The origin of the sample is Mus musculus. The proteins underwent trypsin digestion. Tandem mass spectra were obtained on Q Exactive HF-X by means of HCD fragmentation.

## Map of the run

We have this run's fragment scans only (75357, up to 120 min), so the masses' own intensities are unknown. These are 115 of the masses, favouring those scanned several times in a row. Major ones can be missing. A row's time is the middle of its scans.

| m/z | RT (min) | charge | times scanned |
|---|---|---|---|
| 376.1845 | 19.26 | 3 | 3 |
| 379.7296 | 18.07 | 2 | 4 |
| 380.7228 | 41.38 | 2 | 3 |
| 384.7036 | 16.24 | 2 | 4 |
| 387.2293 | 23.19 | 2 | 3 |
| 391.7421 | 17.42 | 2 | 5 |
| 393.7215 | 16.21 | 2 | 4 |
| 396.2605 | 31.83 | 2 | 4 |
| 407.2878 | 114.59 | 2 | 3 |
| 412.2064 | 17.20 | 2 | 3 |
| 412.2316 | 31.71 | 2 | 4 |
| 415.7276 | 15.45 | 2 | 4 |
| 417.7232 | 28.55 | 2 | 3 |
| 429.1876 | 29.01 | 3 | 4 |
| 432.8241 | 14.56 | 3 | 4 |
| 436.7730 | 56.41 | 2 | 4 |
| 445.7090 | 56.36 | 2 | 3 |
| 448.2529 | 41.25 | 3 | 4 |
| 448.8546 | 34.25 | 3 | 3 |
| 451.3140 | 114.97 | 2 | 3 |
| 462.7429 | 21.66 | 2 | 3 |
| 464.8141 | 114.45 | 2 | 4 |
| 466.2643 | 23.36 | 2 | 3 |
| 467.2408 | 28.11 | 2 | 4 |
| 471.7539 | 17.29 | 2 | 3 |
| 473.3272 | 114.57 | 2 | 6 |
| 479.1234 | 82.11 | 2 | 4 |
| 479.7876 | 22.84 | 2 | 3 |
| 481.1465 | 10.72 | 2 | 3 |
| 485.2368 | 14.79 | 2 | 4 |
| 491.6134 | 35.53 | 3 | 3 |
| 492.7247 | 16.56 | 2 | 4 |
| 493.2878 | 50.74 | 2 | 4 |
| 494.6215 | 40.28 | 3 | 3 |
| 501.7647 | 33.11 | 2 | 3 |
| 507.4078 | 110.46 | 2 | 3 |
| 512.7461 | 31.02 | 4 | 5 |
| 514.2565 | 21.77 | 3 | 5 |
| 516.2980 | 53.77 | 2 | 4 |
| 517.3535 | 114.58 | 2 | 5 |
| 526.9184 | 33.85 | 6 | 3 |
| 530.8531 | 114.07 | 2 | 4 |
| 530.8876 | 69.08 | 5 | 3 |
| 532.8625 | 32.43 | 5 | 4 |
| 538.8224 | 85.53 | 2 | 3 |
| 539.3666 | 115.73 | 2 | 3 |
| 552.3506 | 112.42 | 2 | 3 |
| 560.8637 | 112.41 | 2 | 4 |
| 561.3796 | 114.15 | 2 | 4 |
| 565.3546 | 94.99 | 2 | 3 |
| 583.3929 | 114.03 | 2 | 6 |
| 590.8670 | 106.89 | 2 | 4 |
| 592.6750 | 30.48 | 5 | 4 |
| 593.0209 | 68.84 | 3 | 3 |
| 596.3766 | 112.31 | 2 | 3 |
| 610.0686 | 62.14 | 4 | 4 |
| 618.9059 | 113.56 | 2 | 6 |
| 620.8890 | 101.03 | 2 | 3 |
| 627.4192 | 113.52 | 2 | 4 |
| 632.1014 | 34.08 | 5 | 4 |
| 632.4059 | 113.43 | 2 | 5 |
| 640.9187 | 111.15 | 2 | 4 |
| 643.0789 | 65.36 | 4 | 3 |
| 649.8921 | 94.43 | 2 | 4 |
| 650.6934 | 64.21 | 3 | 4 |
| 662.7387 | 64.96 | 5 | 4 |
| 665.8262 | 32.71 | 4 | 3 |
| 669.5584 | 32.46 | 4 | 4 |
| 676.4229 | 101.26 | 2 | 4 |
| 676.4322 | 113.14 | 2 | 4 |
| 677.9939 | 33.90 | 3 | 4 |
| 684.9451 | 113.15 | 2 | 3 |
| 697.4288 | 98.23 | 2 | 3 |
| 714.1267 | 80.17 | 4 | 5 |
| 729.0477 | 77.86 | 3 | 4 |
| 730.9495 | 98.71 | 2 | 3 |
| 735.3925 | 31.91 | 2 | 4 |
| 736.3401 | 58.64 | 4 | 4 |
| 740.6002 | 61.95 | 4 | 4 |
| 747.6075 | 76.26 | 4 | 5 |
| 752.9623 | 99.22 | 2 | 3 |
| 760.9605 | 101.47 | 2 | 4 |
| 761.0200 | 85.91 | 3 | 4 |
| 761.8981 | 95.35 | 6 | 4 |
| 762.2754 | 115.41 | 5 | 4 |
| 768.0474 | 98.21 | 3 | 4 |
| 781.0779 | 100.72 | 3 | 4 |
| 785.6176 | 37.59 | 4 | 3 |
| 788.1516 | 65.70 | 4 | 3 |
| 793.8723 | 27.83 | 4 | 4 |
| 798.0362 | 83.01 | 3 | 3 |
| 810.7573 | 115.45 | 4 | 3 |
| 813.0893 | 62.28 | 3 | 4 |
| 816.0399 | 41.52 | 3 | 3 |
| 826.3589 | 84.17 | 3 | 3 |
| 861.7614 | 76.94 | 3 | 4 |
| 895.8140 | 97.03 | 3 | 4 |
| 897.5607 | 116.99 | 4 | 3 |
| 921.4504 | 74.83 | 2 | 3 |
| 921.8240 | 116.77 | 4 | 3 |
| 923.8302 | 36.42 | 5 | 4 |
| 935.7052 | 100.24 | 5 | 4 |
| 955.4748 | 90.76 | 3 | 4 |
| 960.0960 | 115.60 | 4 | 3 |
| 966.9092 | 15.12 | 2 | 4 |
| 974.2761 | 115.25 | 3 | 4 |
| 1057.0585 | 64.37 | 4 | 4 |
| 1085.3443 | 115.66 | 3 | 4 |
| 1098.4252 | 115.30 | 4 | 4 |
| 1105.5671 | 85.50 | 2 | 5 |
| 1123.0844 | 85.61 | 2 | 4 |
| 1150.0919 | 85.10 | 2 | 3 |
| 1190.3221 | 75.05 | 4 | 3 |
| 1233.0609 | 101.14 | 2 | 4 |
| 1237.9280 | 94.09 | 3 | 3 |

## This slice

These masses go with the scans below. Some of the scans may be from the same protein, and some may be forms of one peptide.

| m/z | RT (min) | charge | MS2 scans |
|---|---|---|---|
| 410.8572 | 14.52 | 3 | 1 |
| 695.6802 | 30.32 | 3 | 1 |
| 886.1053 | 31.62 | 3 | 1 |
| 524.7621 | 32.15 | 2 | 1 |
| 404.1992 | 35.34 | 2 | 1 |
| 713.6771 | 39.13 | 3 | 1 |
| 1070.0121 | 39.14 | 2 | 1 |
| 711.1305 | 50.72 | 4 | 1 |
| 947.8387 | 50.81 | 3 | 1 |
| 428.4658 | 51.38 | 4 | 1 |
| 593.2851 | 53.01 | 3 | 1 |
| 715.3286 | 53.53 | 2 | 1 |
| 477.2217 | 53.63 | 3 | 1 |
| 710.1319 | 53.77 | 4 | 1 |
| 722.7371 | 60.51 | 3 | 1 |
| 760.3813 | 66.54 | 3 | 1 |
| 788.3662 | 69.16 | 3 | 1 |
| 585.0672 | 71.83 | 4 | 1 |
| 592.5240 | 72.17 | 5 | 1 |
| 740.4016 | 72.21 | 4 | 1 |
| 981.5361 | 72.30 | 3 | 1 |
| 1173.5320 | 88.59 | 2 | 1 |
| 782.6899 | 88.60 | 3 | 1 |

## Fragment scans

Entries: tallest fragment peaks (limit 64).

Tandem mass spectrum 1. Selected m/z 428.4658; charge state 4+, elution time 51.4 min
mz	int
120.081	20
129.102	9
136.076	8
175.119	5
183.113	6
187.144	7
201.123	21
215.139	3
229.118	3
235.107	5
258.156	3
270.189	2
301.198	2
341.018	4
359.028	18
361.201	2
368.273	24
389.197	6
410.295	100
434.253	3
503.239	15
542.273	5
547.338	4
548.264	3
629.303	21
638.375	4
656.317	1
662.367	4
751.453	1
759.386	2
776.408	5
First choice: RTMNLGDFNDIMRK (firm, 99%)
Protein: Trinucleotide repeat-containing gene 6B protein (Tnrc6b, Q8BKI2)
Ion assignments:
immonium F	120.081
y1-H2O	129.102
b2	258.156
a3	361.201
b3	389.197
y3	434.253
b4	503.239
y4	547.338
y9 2+	548.264
b6-NH3	656.317
y5	662.367
y6-NH3	759.386
y6	776.408

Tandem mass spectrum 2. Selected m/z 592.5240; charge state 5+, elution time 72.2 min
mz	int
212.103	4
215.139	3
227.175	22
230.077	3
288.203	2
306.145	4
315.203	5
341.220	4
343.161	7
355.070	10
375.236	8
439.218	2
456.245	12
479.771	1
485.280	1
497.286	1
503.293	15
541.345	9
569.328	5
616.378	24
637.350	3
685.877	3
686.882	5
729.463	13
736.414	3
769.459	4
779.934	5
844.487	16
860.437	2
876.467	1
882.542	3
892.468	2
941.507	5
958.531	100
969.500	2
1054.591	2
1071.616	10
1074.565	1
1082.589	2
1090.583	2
First choice: LTGM(ox)AFRVPTPNVSVVDLTCRLEKPAK (good, 90%)
Protein: Glyceraldehyde-3-phosphate dehydrogenase (Gapdh, P16858)
Ion assignments:
b2	215.139
y3	315.203
y11 2+	637.350
y12 2+	686.882
y13 2+	736.414
y14 2+	779.934
b8	892.468
b10	1090.583
Likely also present: IINDLLQSLR, 2+, precursor 592.85. Ions: b2 227.175, y2 288.203, b3 341.220, y3 375.236, b4 456.245, y4 503.293, b5 569.328, y5 616.378, y6 729.463, y7 844.487, y8 958.531, y9 1071.616

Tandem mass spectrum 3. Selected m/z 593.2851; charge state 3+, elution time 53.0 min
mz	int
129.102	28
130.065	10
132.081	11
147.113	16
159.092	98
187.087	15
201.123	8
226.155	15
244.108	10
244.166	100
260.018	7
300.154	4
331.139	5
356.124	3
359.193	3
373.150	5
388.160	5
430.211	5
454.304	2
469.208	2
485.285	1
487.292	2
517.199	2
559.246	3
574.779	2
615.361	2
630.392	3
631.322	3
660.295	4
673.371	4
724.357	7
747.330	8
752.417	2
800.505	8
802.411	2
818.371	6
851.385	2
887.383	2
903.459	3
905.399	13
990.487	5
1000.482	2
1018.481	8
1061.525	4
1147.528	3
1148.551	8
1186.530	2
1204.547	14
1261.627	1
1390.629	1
First choice: SGWGELSASTEWKDPK (firm, 99%)
Protein: Trinucleotide repeat-containing gene 6B protein (Tnrc6b, Q8BKI2)
Ion assignments:
y1-H2O	129.102
y1	147.113
immonium W	159.092
int. LS	201.123
y2-H2O	226.155
int. GW	244.108
y2	244.166
int. GEL	300.154
b3	331.139
y3	359.193
int. WGE	373.150
b4	388.160
int. WKD	430.211
y4	487.292
b5	517.199
y10 2+	574.779
y11 2+	631.322
y5	673.371
y13 2+	724.357
y6	802.411
y7	903.459
y8	990.487
y9	1061.525
y10	1148.551
y11	1261.627

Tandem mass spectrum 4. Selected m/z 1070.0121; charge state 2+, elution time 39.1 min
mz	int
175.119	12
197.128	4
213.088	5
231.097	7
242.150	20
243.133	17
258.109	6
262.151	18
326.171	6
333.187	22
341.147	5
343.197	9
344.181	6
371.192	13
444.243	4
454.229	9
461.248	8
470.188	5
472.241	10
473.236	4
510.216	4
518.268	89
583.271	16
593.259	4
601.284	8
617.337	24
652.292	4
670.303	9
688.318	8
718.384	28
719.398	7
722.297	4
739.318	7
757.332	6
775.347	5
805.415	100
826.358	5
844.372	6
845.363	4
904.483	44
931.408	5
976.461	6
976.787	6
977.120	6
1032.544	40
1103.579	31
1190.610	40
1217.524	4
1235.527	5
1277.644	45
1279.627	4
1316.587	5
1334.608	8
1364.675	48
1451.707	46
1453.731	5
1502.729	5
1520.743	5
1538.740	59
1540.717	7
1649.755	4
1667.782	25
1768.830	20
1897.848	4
First choice: GALETESSSSSAQVSTVGQASR (firm, 99%)
Protein: Trinucleotide repeat-containing gene 6B protein (Tnrc6b, Q8BKI2)
Ion assignments:
y1	175.119
int. ET-H2O	213.088
int. ET	231.097
b3	242.150
int. LE	243.133
y2	262.151
int. LET-H2O	326.171
y3	333.187
a4	343.197
int. LET	344.181
b4	371.192
a5	444.243
b5-H2O	454.229
y4	461.248
b5	472.241
y5	518.268
b6-H2O	583.271
b6	601.284
y6	617.337
b7-H2O	670.303
b7	688.318
y7	718.384
b8-H2O	757.332
b8	775.347
y8	805.415
b9-H2O	844.372
y9	904.483
b10-H2O	931.408
y10	1032.544
y11	1103.579
y12	1190.610
b13-H2O	1217.524
b13	1235.527
y13	1277.644
b14-H2O	1316.587
b14	1334.608
y14	1364.675
y15	1451.707
y16	1538.740
y17	1667.782
y18	1768.830

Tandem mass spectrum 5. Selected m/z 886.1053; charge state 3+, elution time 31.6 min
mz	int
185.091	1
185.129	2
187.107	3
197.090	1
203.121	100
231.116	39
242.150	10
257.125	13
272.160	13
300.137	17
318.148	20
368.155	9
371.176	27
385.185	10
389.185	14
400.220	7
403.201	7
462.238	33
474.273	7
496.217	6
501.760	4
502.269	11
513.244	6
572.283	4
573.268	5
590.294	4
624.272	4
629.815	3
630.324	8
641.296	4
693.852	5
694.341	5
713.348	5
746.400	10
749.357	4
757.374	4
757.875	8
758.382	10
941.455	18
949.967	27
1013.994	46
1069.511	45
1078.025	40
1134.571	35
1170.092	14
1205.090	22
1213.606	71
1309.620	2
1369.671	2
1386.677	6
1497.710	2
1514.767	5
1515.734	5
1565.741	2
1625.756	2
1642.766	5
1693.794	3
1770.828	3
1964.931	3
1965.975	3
First choice: MVSALQQQQQQQQQQQRQPSMK (firm, 99%)
Protein: Trinucleotide repeat-containing gene 6B protein (Tnrc6b, Q8BKI2)
Ion assignments:
int. PS	185.091
int. AL	185.129
int. VS	187.107
a2	203.121
b2	231.116
int. LQ	242.150
int. QQ	257.125
int. SAL	272.160
b3-H2O	300.137
b3	318.148
b4-H2O	371.176
int. QQQ	385.185
b4	389.185
int. SALQ	400.220
y4	462.238
a5	474.273
y8 2+	501.760
b5	502.269
int. QQQQ	513.244
y5-H2O	572.283
y5-NH3	573.268
y5	590.294
y10 2+	629.815
b6	630.324
y11 2+	693.852
y6	746.400
y12-NH3 2+	749.357
y12 2+	757.875
b7	758.382
y15-NH3 2+	941.455
y15 2+	949.967
y16 2+	1013.994
y17-NH3 2+	1069.511
y17 2+	1078.025
y18 2+	1134.571
y19 2+	1170.092
y20-NH3 2+	1205.090
y20 2+	1213.606
y11-NH3	1369.671
y11	1386.677
y12-NH3	1497.710
y12	1514.767
y13-NH3	1625.756

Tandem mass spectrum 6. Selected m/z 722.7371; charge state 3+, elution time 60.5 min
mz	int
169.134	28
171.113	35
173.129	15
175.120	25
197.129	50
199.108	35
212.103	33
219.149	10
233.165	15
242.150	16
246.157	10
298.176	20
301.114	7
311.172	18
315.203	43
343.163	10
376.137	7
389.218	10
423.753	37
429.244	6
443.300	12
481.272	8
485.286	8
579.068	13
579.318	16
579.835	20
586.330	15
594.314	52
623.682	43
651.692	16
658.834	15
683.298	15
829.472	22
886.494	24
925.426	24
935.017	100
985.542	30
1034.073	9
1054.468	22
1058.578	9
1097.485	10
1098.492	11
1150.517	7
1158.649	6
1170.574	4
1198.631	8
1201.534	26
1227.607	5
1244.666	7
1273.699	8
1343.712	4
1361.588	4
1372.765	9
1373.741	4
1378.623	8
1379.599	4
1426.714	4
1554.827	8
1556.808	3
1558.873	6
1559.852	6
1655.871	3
First choice: VPTPNVSVVDLTCRLEKPAK (firm, 99%)
Protein: Glyceraldehyde-3-phosphate dehydrogenase (Gapdh, P16858)
Ion assignments:
a2	169.134
b2	197.129
b3	298.176
int. PNV	311.172
y3	315.203
y4	443.300
y10 2+	579.835
y17 3+	623.682
y15 2+	829.472
y16 2+	886.494
y17 2+	935.017
y18 2+	985.542
y19 2+	1034.073
y11	1273.699
y12	1372.765
y14	1558.873

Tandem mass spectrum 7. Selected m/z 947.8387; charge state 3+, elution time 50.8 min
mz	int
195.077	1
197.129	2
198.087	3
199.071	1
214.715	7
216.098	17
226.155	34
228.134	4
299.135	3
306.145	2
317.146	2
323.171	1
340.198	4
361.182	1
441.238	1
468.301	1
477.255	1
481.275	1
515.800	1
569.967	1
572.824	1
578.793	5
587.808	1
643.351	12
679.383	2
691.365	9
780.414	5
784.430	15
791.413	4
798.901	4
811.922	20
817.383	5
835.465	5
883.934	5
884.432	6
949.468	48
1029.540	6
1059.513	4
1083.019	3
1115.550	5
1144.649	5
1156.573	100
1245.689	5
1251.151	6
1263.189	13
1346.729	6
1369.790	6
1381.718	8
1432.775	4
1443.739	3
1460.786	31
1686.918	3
First choice: NTTPLTRPPPGLTNPKPASPWSSTAPR (good, 90%)
Protein: Trinucleotide repeat-containing gene 6B protein (Tnrc6b, Q8BKI2)
Ion assignments:
b2-H2O	198.087
b2-NH3	199.071
b2	216.098
int. PK	226.155
b3-H2O	299.135
b3	317.146
int. NPK	340.198
b8 2+	441.238
int. PKPAS	481.275
y11 2+	578.793
y13 2+	691.365
b7	784.430
y15 2+	798.901
y8-NH3	884.432
y20 2+	1029.540
y10	1059.513
y11	1156.573
b12	1245.689
y24 2+	1263.189
b13	1346.729
y13	1381.718
b14-NH3	1443.739
b14	1460.786

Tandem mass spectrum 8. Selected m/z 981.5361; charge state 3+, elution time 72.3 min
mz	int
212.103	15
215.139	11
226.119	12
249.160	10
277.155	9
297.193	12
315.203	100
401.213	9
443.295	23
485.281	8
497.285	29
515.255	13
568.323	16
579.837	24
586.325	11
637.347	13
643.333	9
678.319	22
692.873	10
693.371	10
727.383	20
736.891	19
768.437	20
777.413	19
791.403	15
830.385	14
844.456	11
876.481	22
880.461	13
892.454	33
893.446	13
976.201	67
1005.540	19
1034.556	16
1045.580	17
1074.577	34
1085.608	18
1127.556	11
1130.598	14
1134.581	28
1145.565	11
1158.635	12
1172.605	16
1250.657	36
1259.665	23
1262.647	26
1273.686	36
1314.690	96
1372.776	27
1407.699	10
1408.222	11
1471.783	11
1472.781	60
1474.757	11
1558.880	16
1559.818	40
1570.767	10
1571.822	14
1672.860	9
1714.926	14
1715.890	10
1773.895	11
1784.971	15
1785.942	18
Relative to scan 2, this peptide measures about 16.00 Da lighter. Shared peaks include scan 2's b2, y3 and y11 2+. Moved by the same mass: scan 2's b8 to 876.481, b10 to 1074.577.
First choice: LTGMAFRVPTPNVSVVDLTCRLEKPAK (firm, 99%)
Protein: Glyceraldehyde-3-phosphate dehydrogenase (Gapdh, P16858)
Ion assignments:
int. PN	212.103
b2	215.139
y3-H2O	297.193
y3	315.203
y4	443.295
y10 2+	579.837
b11 2+	586.325
y11 2+	637.347
b12 2+	643.333
b13 2+	692.873
b13 2+ isotope	693.371
b14-H2O 2+	727.383
b7	777.413
b8	876.481
y9	1045.580
b10	1074.577
b23 2+	1250.657
y11	1273.686
b24 2+	1314.690
y12	1372.776
b14	1471.783
y14	1558.880
b17	1784.971

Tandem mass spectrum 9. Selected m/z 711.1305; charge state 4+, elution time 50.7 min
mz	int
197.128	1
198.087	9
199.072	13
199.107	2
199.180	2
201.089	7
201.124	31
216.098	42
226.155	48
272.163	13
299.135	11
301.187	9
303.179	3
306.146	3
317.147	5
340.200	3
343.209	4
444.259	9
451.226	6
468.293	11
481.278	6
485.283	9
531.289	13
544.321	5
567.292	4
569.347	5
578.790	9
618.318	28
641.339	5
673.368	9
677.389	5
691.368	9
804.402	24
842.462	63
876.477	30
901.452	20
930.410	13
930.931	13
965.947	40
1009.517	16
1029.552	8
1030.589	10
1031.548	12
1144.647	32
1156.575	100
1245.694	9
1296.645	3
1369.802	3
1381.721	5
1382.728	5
Same neutral mass as scan 7, at another charge and at about the same time. Shared peaks include that scan's b2, b3, b12, y11, y11 2+, y13, y13 2+ and y20 2+.
First choice: NTTPLTRPPPGLTNPKPASPWSSTAPR (good, 90%)
Protein: Trinucleotide repeat-containing gene 6B protein (Tnrc6b, Q8BKI2)
Ion assignments:
b2-H2O	198.087
b2-NH3	199.072
int. TP	199.107
b2	216.098
int. PK	226.155
int. GLT	272.163
b3-H2O	299.135
b3	317.147
int. NPK	340.200
y3	343.209
y4	444.259
y8 2+	451.226
int. PLTR	468.293
int. PKPAS	481.278
y5	531.289
y11 2+	578.790
y6	618.318
y13 2+	691.368
y7	804.402
y24 3+	842.462
y8	901.452
y20 2+	1029.552
y11	1156.575
b12	1245.694
y13	1381.721
y13 isotope	1382.728

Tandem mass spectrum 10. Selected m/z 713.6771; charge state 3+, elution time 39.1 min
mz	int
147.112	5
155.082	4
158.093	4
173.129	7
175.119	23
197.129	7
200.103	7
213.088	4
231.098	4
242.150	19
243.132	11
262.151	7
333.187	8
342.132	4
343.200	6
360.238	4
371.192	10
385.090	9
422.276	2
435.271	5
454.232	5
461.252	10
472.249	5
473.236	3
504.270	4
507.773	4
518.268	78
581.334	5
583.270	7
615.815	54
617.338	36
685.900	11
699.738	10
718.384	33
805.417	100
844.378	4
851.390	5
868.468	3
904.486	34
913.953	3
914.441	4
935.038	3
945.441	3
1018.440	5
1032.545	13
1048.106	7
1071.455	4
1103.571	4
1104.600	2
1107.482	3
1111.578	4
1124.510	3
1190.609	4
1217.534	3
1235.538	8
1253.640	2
The same neutral mass as scan 4, at another charge and at about the same time. The peaks in common include that scan's y3, y5, y6, y7, y8, y9, y10 and y12.
First choice: GALETESSSSSAQVSTVGQASR (firm, 99%)
Protein: Trinucleotide repeat-containing gene 6B protein (Tnrc6b, Q8BKI2)
Ion assignments:
y1-NH3	158.093
y1	175.119
int. AQ	200.103
int. ET-H2O	213.088
int. ET	231.098
b3	242.150
int. LE	243.132
y2	262.151
y3	333.187
a4	343.200
b4	371.192
b5-H2O	454.232
y10-H2O 2+	507.773
y5	518.268
b6-H2O	583.270
y6	617.338
y7	718.384
y8	805.417
y9	904.486
b11-H2O	1018.440
y10	1032.545
b12	1107.482
y12	1190.609
b13-H2O	1217.534
b13	1235.538

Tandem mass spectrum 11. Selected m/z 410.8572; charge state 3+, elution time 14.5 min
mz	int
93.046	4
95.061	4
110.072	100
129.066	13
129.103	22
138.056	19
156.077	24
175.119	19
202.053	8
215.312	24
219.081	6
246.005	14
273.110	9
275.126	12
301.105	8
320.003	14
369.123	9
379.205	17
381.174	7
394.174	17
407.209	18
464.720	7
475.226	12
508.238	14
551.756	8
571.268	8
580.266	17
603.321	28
First choice: AGSSDSHNSGRR (firm, 99%)
Protein: Trinucleotide repeat-containing gene 6B protein (Tnrc6b, Q8BKI2)
Ion assignments:
immonium H	110.072
b2	129.066
y1	175.119
y7 2+	407.209
y8 2+	464.720
y9 2+	508.238
y10 2+	551.756
y11 2+	580.266

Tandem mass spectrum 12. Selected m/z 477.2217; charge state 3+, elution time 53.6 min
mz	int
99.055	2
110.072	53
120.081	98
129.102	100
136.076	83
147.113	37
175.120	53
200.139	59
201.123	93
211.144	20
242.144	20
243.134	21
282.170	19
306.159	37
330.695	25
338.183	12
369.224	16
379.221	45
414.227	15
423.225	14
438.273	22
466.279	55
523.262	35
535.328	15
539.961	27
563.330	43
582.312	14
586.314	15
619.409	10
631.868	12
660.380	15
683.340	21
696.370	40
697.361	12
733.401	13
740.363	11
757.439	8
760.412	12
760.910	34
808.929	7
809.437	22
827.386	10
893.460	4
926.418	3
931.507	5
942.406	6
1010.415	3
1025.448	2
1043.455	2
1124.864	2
First choice: DLGTTDSGPYFEK (firm, 99%)
Protein: Trinucleotide repeat-containing gene 6B protein (Tnrc6b, Q8BKI2)
Ion assignments:
immonium F	120.081
y1-H2O	129.102
immonium Y	136.076
y1	147.113
a2	201.123
y3	423.225
y5	683.340
y6	740.363
y7	827.386
y8	942.406
y9-H2O	1025.448
y9	1043.455

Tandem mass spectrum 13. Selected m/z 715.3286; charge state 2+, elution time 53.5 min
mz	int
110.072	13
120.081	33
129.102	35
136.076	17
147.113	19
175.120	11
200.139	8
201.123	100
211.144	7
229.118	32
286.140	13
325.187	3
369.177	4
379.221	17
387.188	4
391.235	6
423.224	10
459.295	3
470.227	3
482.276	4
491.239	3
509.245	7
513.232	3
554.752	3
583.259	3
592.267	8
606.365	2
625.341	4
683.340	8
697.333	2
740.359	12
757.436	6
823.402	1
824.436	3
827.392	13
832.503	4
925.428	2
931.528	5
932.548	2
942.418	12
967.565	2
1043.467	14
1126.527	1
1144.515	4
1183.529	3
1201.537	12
Same neutral mass as scan 12, in a different charge state and at about the same time. Shared peaks include that scan's y1, y3, y5, y6, y7, y8 and y9.
First choice: DLGTTDSGPYFEK (firm, 99%)
Protein: Trinucleotide repeat-containing gene 6B protein (Tnrc6b, Q8BKI2)
Ion assignments:
immonium F	120.081
y1-H2O	129.102
immonium Y	136.076
y1	147.113
a2	201.123
b2	229.118
b3	286.140
b4-H2O	369.177
b4	387.188
y3	423.224
b5-H2O	470.227
y9-H2O 2+	513.232
y11-H2O 2+	592.267
y5	683.340
y6	740.359
y7	827.392
y8	942.418
y9	1043.467
y10	1144.515
y11-H2O	1183.529
y11	1201.537

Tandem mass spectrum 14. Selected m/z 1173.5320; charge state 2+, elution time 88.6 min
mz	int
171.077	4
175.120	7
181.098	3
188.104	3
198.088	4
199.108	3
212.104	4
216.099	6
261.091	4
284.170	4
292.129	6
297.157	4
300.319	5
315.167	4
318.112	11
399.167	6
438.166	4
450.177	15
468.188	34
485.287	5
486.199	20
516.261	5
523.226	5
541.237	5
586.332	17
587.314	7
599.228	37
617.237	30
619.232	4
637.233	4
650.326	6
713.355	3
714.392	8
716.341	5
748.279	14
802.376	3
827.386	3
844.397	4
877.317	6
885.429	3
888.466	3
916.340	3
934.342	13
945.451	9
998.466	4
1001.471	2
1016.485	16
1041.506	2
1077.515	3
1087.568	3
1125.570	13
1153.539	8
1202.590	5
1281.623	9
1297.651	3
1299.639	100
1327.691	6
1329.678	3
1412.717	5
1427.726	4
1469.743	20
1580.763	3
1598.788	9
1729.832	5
First choice: (pyro)-QWTSMMEGLPSVATQEATMHK (firm, 99%)
Protein: Trinucleotide repeat-containing gene 6B protein (Tnrc6b, Q8BKI2)
Ion assignments:
int. ME	261.091
y2	284.170
int. MEG	318.112
b3	399.167
b4-H2O	468.188
b4	486.199
y4	516.261
b5-H2O	599.228
b5	617.237
y12 2+	650.326
y6	716.341
b6	748.279
y7	844.397
b7	877.317
b8-H2O	916.340
b8	934.342
y8	945.451
y9-H2O	998.466
y9	1016.485
y11	1202.590
y12-H2O	1281.623
y12	1299.639
y13	1412.717
y14	1469.743
y15-H2O	1580.763
y15	1598.788
y16	1729.832

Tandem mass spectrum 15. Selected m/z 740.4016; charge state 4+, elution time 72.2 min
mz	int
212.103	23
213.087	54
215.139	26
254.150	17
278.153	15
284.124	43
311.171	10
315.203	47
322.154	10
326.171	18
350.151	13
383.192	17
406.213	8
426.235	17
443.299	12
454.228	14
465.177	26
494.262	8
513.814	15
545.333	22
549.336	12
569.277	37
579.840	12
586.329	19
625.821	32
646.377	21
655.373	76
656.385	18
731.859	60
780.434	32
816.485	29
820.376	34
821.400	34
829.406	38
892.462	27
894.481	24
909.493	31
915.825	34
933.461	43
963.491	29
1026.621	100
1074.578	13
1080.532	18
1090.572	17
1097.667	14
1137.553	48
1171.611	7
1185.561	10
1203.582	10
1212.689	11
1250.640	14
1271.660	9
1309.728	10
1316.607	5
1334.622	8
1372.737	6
The same neutral mass as scan 2, at another charge and at about the same time. The peaks in common include scan 2's b2, b8, b10 and y3.
First choice: LTGM(ox)AFRVPTPNVSVVDLTCRLEKPAK (good, 90%)
Protein: Glyceraldehyde-3-phosphate dehydrogenase (Gapdh, P16858)
Ion assignments:
b2	215.139
b3-H2O	254.150
y3	315.203
b5-CH4SO	426.235
y4	443.299
y10 2+	579.840
b8	892.462
b10	1090.572
Likely also present: GLPDAPLGLTPSLTK, 2+, precursor 740.42. Ions: b4 383.192, b5 454.228, y5 545.333, y6 646.377, y8 816.485, y10 1026.621, y12 1212.689

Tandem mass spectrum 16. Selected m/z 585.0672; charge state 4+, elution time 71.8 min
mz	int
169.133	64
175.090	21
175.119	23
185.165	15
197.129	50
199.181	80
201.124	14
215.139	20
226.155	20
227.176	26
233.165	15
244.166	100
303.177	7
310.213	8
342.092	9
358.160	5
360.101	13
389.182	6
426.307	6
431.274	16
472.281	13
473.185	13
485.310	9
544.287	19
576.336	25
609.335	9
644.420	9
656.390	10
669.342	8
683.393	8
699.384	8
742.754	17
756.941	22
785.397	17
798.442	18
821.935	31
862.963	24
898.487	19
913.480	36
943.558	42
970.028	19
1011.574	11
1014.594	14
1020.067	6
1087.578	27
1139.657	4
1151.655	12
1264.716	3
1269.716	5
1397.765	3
First choice: MAPVITEETTLHLEDIIKQR (firm, 99%)
Protein: U3 small nucleolar ribonucleoprotein protein MPP10 (Mphosph10, Q810V0)
Ion assignments:
a2	175.090
y1	175.119
y2	303.177
int. PVI	310.213
int. LED	358.160
y3	431.274
y9 2+	576.336
y15 3+	609.335
int. PVITEE	669.342
y11 2+	683.393
y13 2+	798.442
y14 2+	862.963
y15 2+	913.480
y16 2+	970.028
y8	1014.594
y9	1151.655
Likely also present: ILEDDLKAIIKPQYVDQIPK, 4+, precursor 585.59. Ions: b2 227.176, y2 244.166, y4 485.310, b8 898.487, b9 1011.574, y9 1087.578

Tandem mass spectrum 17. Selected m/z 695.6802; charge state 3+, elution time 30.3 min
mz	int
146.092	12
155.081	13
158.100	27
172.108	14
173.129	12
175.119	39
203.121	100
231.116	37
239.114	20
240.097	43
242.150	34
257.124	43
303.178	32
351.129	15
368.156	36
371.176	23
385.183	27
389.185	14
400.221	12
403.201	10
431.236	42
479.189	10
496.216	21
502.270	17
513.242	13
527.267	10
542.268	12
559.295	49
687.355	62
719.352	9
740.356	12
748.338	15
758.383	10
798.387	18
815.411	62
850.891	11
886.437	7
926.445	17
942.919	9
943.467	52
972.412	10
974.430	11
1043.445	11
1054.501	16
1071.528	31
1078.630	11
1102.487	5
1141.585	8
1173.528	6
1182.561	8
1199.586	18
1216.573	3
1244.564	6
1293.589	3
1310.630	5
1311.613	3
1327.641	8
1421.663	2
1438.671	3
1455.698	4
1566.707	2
Against scan 5, the neutral mass is about 571.28 Da lighter. Shared peaks include that scan's b2, b4, b5 and b7. Shifted by that mass: that scan's y6 to 175.119 (y1 here), y11 to 815.411 (y6 here).
First choice: MVSALQQQQQQQQQQQR (firm, 99%)
Protein: Trinucleotide repeat-containing gene 6B protein (Tnrc6b, Q8BKI2)
Ion assignments:
y1	175.119
a2	203.121
b2	231.116
int. LQ	242.150
int. QQ	257.124
y2	303.178
b4-H2O	371.176
int. QQQ	385.183
b4	389.185
int. SALQ	400.221
y3	431.236
b5	502.270
int. QQQQ	513.242
y4-NH3	542.268
y4	559.295
y5	687.355
b7	758.383
y6-NH3	798.387
y6	815.411
b8	886.437
y7-NH3	926.445
y7	943.467
y8-NH3	1054.501
y8	1071.528
y9-NH3	1182.561
y9	1199.586
y10-NH3	1310.630
y10	1327.641
y11-NH3	1438.671
y11	1455.698

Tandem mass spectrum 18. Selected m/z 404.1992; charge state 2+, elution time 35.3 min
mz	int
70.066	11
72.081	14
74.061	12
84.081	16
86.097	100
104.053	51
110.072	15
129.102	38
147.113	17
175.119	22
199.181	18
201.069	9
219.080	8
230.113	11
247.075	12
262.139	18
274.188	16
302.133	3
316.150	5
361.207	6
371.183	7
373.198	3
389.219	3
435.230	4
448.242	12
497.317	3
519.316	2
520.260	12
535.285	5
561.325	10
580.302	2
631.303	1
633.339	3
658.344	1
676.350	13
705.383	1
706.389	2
First choice: MDLSVDK (firm, 99%)
Protein: Trinucleotide repeat-containing gene 6B protein (Tnrc6b, Q8BKI2)
Ion assignments:
immonium V	72.081
immonium K-NH3	84.081
immonium L/I	86.097
immonium M	104.053
y1-H2O	129.102
y1	147.113
a2	219.080
b2	247.075
y2	262.139
int. SVD	302.133
int. DLS	316.150
y3	361.207
y4	448.242
y5	561.325
y6-H2O	658.344
y6	676.350

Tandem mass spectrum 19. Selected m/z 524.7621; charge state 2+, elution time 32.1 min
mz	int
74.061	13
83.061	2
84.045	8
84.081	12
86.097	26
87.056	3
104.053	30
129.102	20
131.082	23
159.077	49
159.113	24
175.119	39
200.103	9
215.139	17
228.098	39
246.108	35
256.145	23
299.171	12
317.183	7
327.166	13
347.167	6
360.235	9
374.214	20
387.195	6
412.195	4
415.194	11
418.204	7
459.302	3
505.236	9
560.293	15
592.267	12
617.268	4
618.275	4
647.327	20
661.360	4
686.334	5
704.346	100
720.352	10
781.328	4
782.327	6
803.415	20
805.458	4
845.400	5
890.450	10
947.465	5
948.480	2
First choice: TGSVGSWGAAR (firm, 99%)
Protein: Trinucleotide repeat-containing gene 6B protein (Tnrc6b, Q8BKI2)
Ion assignments:
a1	74.061
a2	131.082
b2	159.077
y1	175.119
int. GAA	200.103
b3-H2O	228.098
b3	246.108
b4-H2O	327.166
y4	374.214
y5	560.293
y6	647.327
y7-H2O	686.334
y7	704.346
y8	803.415
y9	890.450
y10	947.465

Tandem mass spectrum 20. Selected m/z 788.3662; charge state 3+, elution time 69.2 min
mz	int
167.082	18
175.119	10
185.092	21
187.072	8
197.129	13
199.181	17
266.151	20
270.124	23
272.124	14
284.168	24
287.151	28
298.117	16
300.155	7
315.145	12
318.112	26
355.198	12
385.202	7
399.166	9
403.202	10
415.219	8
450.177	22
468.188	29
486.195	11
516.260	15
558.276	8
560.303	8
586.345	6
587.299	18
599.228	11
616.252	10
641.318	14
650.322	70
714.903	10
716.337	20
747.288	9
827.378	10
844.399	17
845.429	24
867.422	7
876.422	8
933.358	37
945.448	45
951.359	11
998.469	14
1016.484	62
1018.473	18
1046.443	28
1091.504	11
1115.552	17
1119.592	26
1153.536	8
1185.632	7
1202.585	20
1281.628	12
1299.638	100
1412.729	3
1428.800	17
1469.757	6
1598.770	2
Relative to scan 14, the neutral mass is about 17.03 Da heavier. The peaks in common include scan 14's y8, y9, y11, y12, y12 2+, y13, y14 and y15. Shifted by that mass: scan 14's b8 to 951.359.
First choice: QWTSMMEGLPSVATQEATMHK (firm, 99%)
Protein: Trinucleotide repeat-containing gene 6B protein (Tnrc6b, Q8BKI2)
Ion assignments:
int. PS-H2O	167.082
int. PS	185.092
int. EG	187.072
y2	284.168
a2	287.151
b2-NH3	298.117
int. EGL	300.155
b2	315.145
int. MEG	318.112
int. GLPS	355.198
b3-NH3	399.166
y3	415.219
b4-NH3	486.195
y4	516.260
y10 2+	558.276
y5	587.299
b5-H2O	616.252
y12-H2O 2+	641.318
y12 2+	650.322
y6	716.337
b6-H2O	747.288
y7-NH3	827.378
y7	844.399
b8-H2O	933.358
y8	945.448
b8	951.359
y9-H2O	998.469
y9	1016.484
b9-H2O	1046.443
y10	1115.552
y11	1202.585
y12-H2O	1281.628
y12	1299.638
y13	1412.729
y14	1469.757
y15	1598.770

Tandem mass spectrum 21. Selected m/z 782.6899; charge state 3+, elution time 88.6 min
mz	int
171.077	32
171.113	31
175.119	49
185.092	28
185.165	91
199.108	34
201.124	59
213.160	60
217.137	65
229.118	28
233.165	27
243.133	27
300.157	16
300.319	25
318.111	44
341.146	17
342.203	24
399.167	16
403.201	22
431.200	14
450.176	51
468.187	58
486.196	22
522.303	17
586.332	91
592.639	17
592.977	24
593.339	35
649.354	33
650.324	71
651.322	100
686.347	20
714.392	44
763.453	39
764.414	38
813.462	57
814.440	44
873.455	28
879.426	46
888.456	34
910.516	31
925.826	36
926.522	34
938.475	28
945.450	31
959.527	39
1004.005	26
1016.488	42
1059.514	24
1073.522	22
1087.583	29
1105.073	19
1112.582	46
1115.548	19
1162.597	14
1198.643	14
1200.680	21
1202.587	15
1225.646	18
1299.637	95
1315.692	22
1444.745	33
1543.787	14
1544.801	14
Same neutral mass as scan 14, at another charge and at about the same time. Shared peaks include that scan's b3, b4, y8, y9, y11, y12 and y12 2+.
First choice: (pyro)-QWTSMMEGLPSVATQEATMHK (good, 90%)
Protein: Trinucleotide repeat-containing gene 6B protein (Tnrc6b, Q8BKI2)
Ion assignments:
b3	399.167
b4-H2O	468.187
b4	486.196
y12 2+	650.324
y8	945.450
y9	1016.488
y10	1115.548
y11	1202.587
y12	1299.637
Likely also present: DIKPENLLLDERDNLKISDFGLATVFR, 4+, precursor 783.67. Ions: y1 175.119, b2 229.118, y4 522.303, y5 593.339, y7 763.453, y8 910.516, y10 1112.582

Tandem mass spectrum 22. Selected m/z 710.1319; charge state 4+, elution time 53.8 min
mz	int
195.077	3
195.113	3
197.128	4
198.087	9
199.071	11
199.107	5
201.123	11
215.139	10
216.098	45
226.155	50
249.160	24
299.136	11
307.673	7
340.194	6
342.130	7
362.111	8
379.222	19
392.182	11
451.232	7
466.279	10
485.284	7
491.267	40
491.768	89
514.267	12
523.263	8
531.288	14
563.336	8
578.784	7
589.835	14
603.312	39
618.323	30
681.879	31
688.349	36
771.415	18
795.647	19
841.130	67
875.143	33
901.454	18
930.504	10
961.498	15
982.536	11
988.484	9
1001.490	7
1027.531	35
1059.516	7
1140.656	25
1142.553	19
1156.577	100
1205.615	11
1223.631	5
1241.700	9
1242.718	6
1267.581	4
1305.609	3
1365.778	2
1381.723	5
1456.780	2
First choice: NTTPLPRPPPGLTNPKPASPWSSTAPR (good, 90%)
Protein: a variant or close relative of Trinucleotide repeat-containing gene 6B protein (Tnrc6b, Q8BKI2)
Ion assignments:
b2-H2O	198.087
b2-NH3	199.071
b2	216.098
b3-H2O	299.136
y8 2+	451.232
y5-NH3	514.267
y5	531.288
y6	618.323
y24 3+	841.130
y8	901.454
y9	988.484
y10	1059.516
y11	1156.577
b12	1241.700
y13	1381.723
b14	1456.780

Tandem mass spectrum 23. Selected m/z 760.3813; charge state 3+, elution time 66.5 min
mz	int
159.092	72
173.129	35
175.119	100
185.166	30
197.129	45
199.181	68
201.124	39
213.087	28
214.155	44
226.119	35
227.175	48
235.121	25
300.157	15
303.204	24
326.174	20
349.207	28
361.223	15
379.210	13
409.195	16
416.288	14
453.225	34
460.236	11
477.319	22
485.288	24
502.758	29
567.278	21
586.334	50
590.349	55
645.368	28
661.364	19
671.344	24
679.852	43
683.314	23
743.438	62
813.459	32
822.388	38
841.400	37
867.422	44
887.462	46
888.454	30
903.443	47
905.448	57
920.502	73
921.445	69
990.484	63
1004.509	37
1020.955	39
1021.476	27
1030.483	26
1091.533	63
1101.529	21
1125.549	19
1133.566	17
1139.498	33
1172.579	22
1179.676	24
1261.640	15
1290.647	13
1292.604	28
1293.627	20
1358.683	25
First choice: KQTMGFEVPGLTSEENGLSVR (firm, 99%)
Protein: HBS1-like protein (Hbs1l, Q69ZS7)
Ion assignments:
y1	175.119
int. EVP	326.174
y3	361.223
y6	645.368
y13-NH3 2+	671.344
y13 2+	679.852
b7	822.388
y16 2+	867.422
y8	903.443
b8	921.445
y9	990.484
y10	1091.533
y12	1261.640
y13	1358.683

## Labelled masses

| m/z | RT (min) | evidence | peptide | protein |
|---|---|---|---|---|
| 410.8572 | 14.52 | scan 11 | AGSSDSHNSGRR | Tnrc6b |
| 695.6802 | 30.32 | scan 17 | MVSALQQQQQQQQQQQR | Tnrc6b |
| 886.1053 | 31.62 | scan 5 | MVSALQQQQQQQQQQQRQPSMK | Tnrc6b |
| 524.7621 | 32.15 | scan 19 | TGSVGSWGAAR | Tnrc6b |
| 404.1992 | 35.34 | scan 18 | MDLSVDK | Tnrc6b |
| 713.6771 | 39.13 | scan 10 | GALETESSSSSAQVSTVGQASR | Tnrc6b |
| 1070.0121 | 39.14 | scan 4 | GALETESSSSSAQVSTVGQASR | Tnrc6b |
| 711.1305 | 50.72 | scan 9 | NTTPLTRPPPGLTNPKPASPWSSTAPR | Tnrc6b |
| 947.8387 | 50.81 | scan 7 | NTTPLTRPPPGLTNPKPASPWSSTAPR | Tnrc6b |
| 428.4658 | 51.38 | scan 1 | RTMNLGDFNDIMRK | Tnrc6b |
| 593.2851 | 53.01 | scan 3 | SGWGELSASTEWKDPK | Tnrc6b |
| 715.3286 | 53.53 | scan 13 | DLGTTDSGPYFEK | Tnrc6b |
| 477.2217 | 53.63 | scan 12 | DLGTTDSGPYFEK | Tnrc6b |
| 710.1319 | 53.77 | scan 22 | NTTPLPRPPPGLTNPKPASPWSSTAPR | a variant or close relative of Tnrc6b |
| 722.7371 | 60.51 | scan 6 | VPTPNVSVVDLTCRLEKPAK | Gapdh |
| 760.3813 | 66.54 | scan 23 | KQTMGFEVPGLTSEENGLSVR | Hbs1l |
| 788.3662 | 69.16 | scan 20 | QWTSMMEGLPSVATQEATMHK | Tnrc6b |
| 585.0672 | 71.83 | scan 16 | MAPVITEETTLHLEDIIKQR | Mphosph10 |
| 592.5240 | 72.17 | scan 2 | LTGM(ox)AFRVPTPNVSVVDLTCRLEKPAK | Gapdh |
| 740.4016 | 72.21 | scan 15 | LTGM(ox)AFRVPTPNVSVVDLTCRLEKPAK | Gapdh |
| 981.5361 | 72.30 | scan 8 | LTGMAFRVPTPNVSVVDLTCRLEKPAK | Gapdh |
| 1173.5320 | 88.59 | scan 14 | (pyro)-QWTSMMEGLPSVATQEATMHK | Tnrc6b |
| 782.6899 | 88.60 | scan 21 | (pyro)-QWTSMMEGLPSVATQEATMHK | Tnrc6b |

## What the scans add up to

- Scans 1, 3, 4, 5, 7, 9, 10, 11, 12, 13, 14, 17, 18, 19, 20, 21 and 22: 12 peptides of Trinucleotide repeat-containing gene 6B protein (Tnrc6b, Q8BKI2) or of its close relatives.
- Scans 2, 6, 8 and 15: 2 peptides of Glyceraldehyde-3-phosphate dehydrogenase (Gapdh, P16858). These scans cover residues 226-252 of its 333 residues.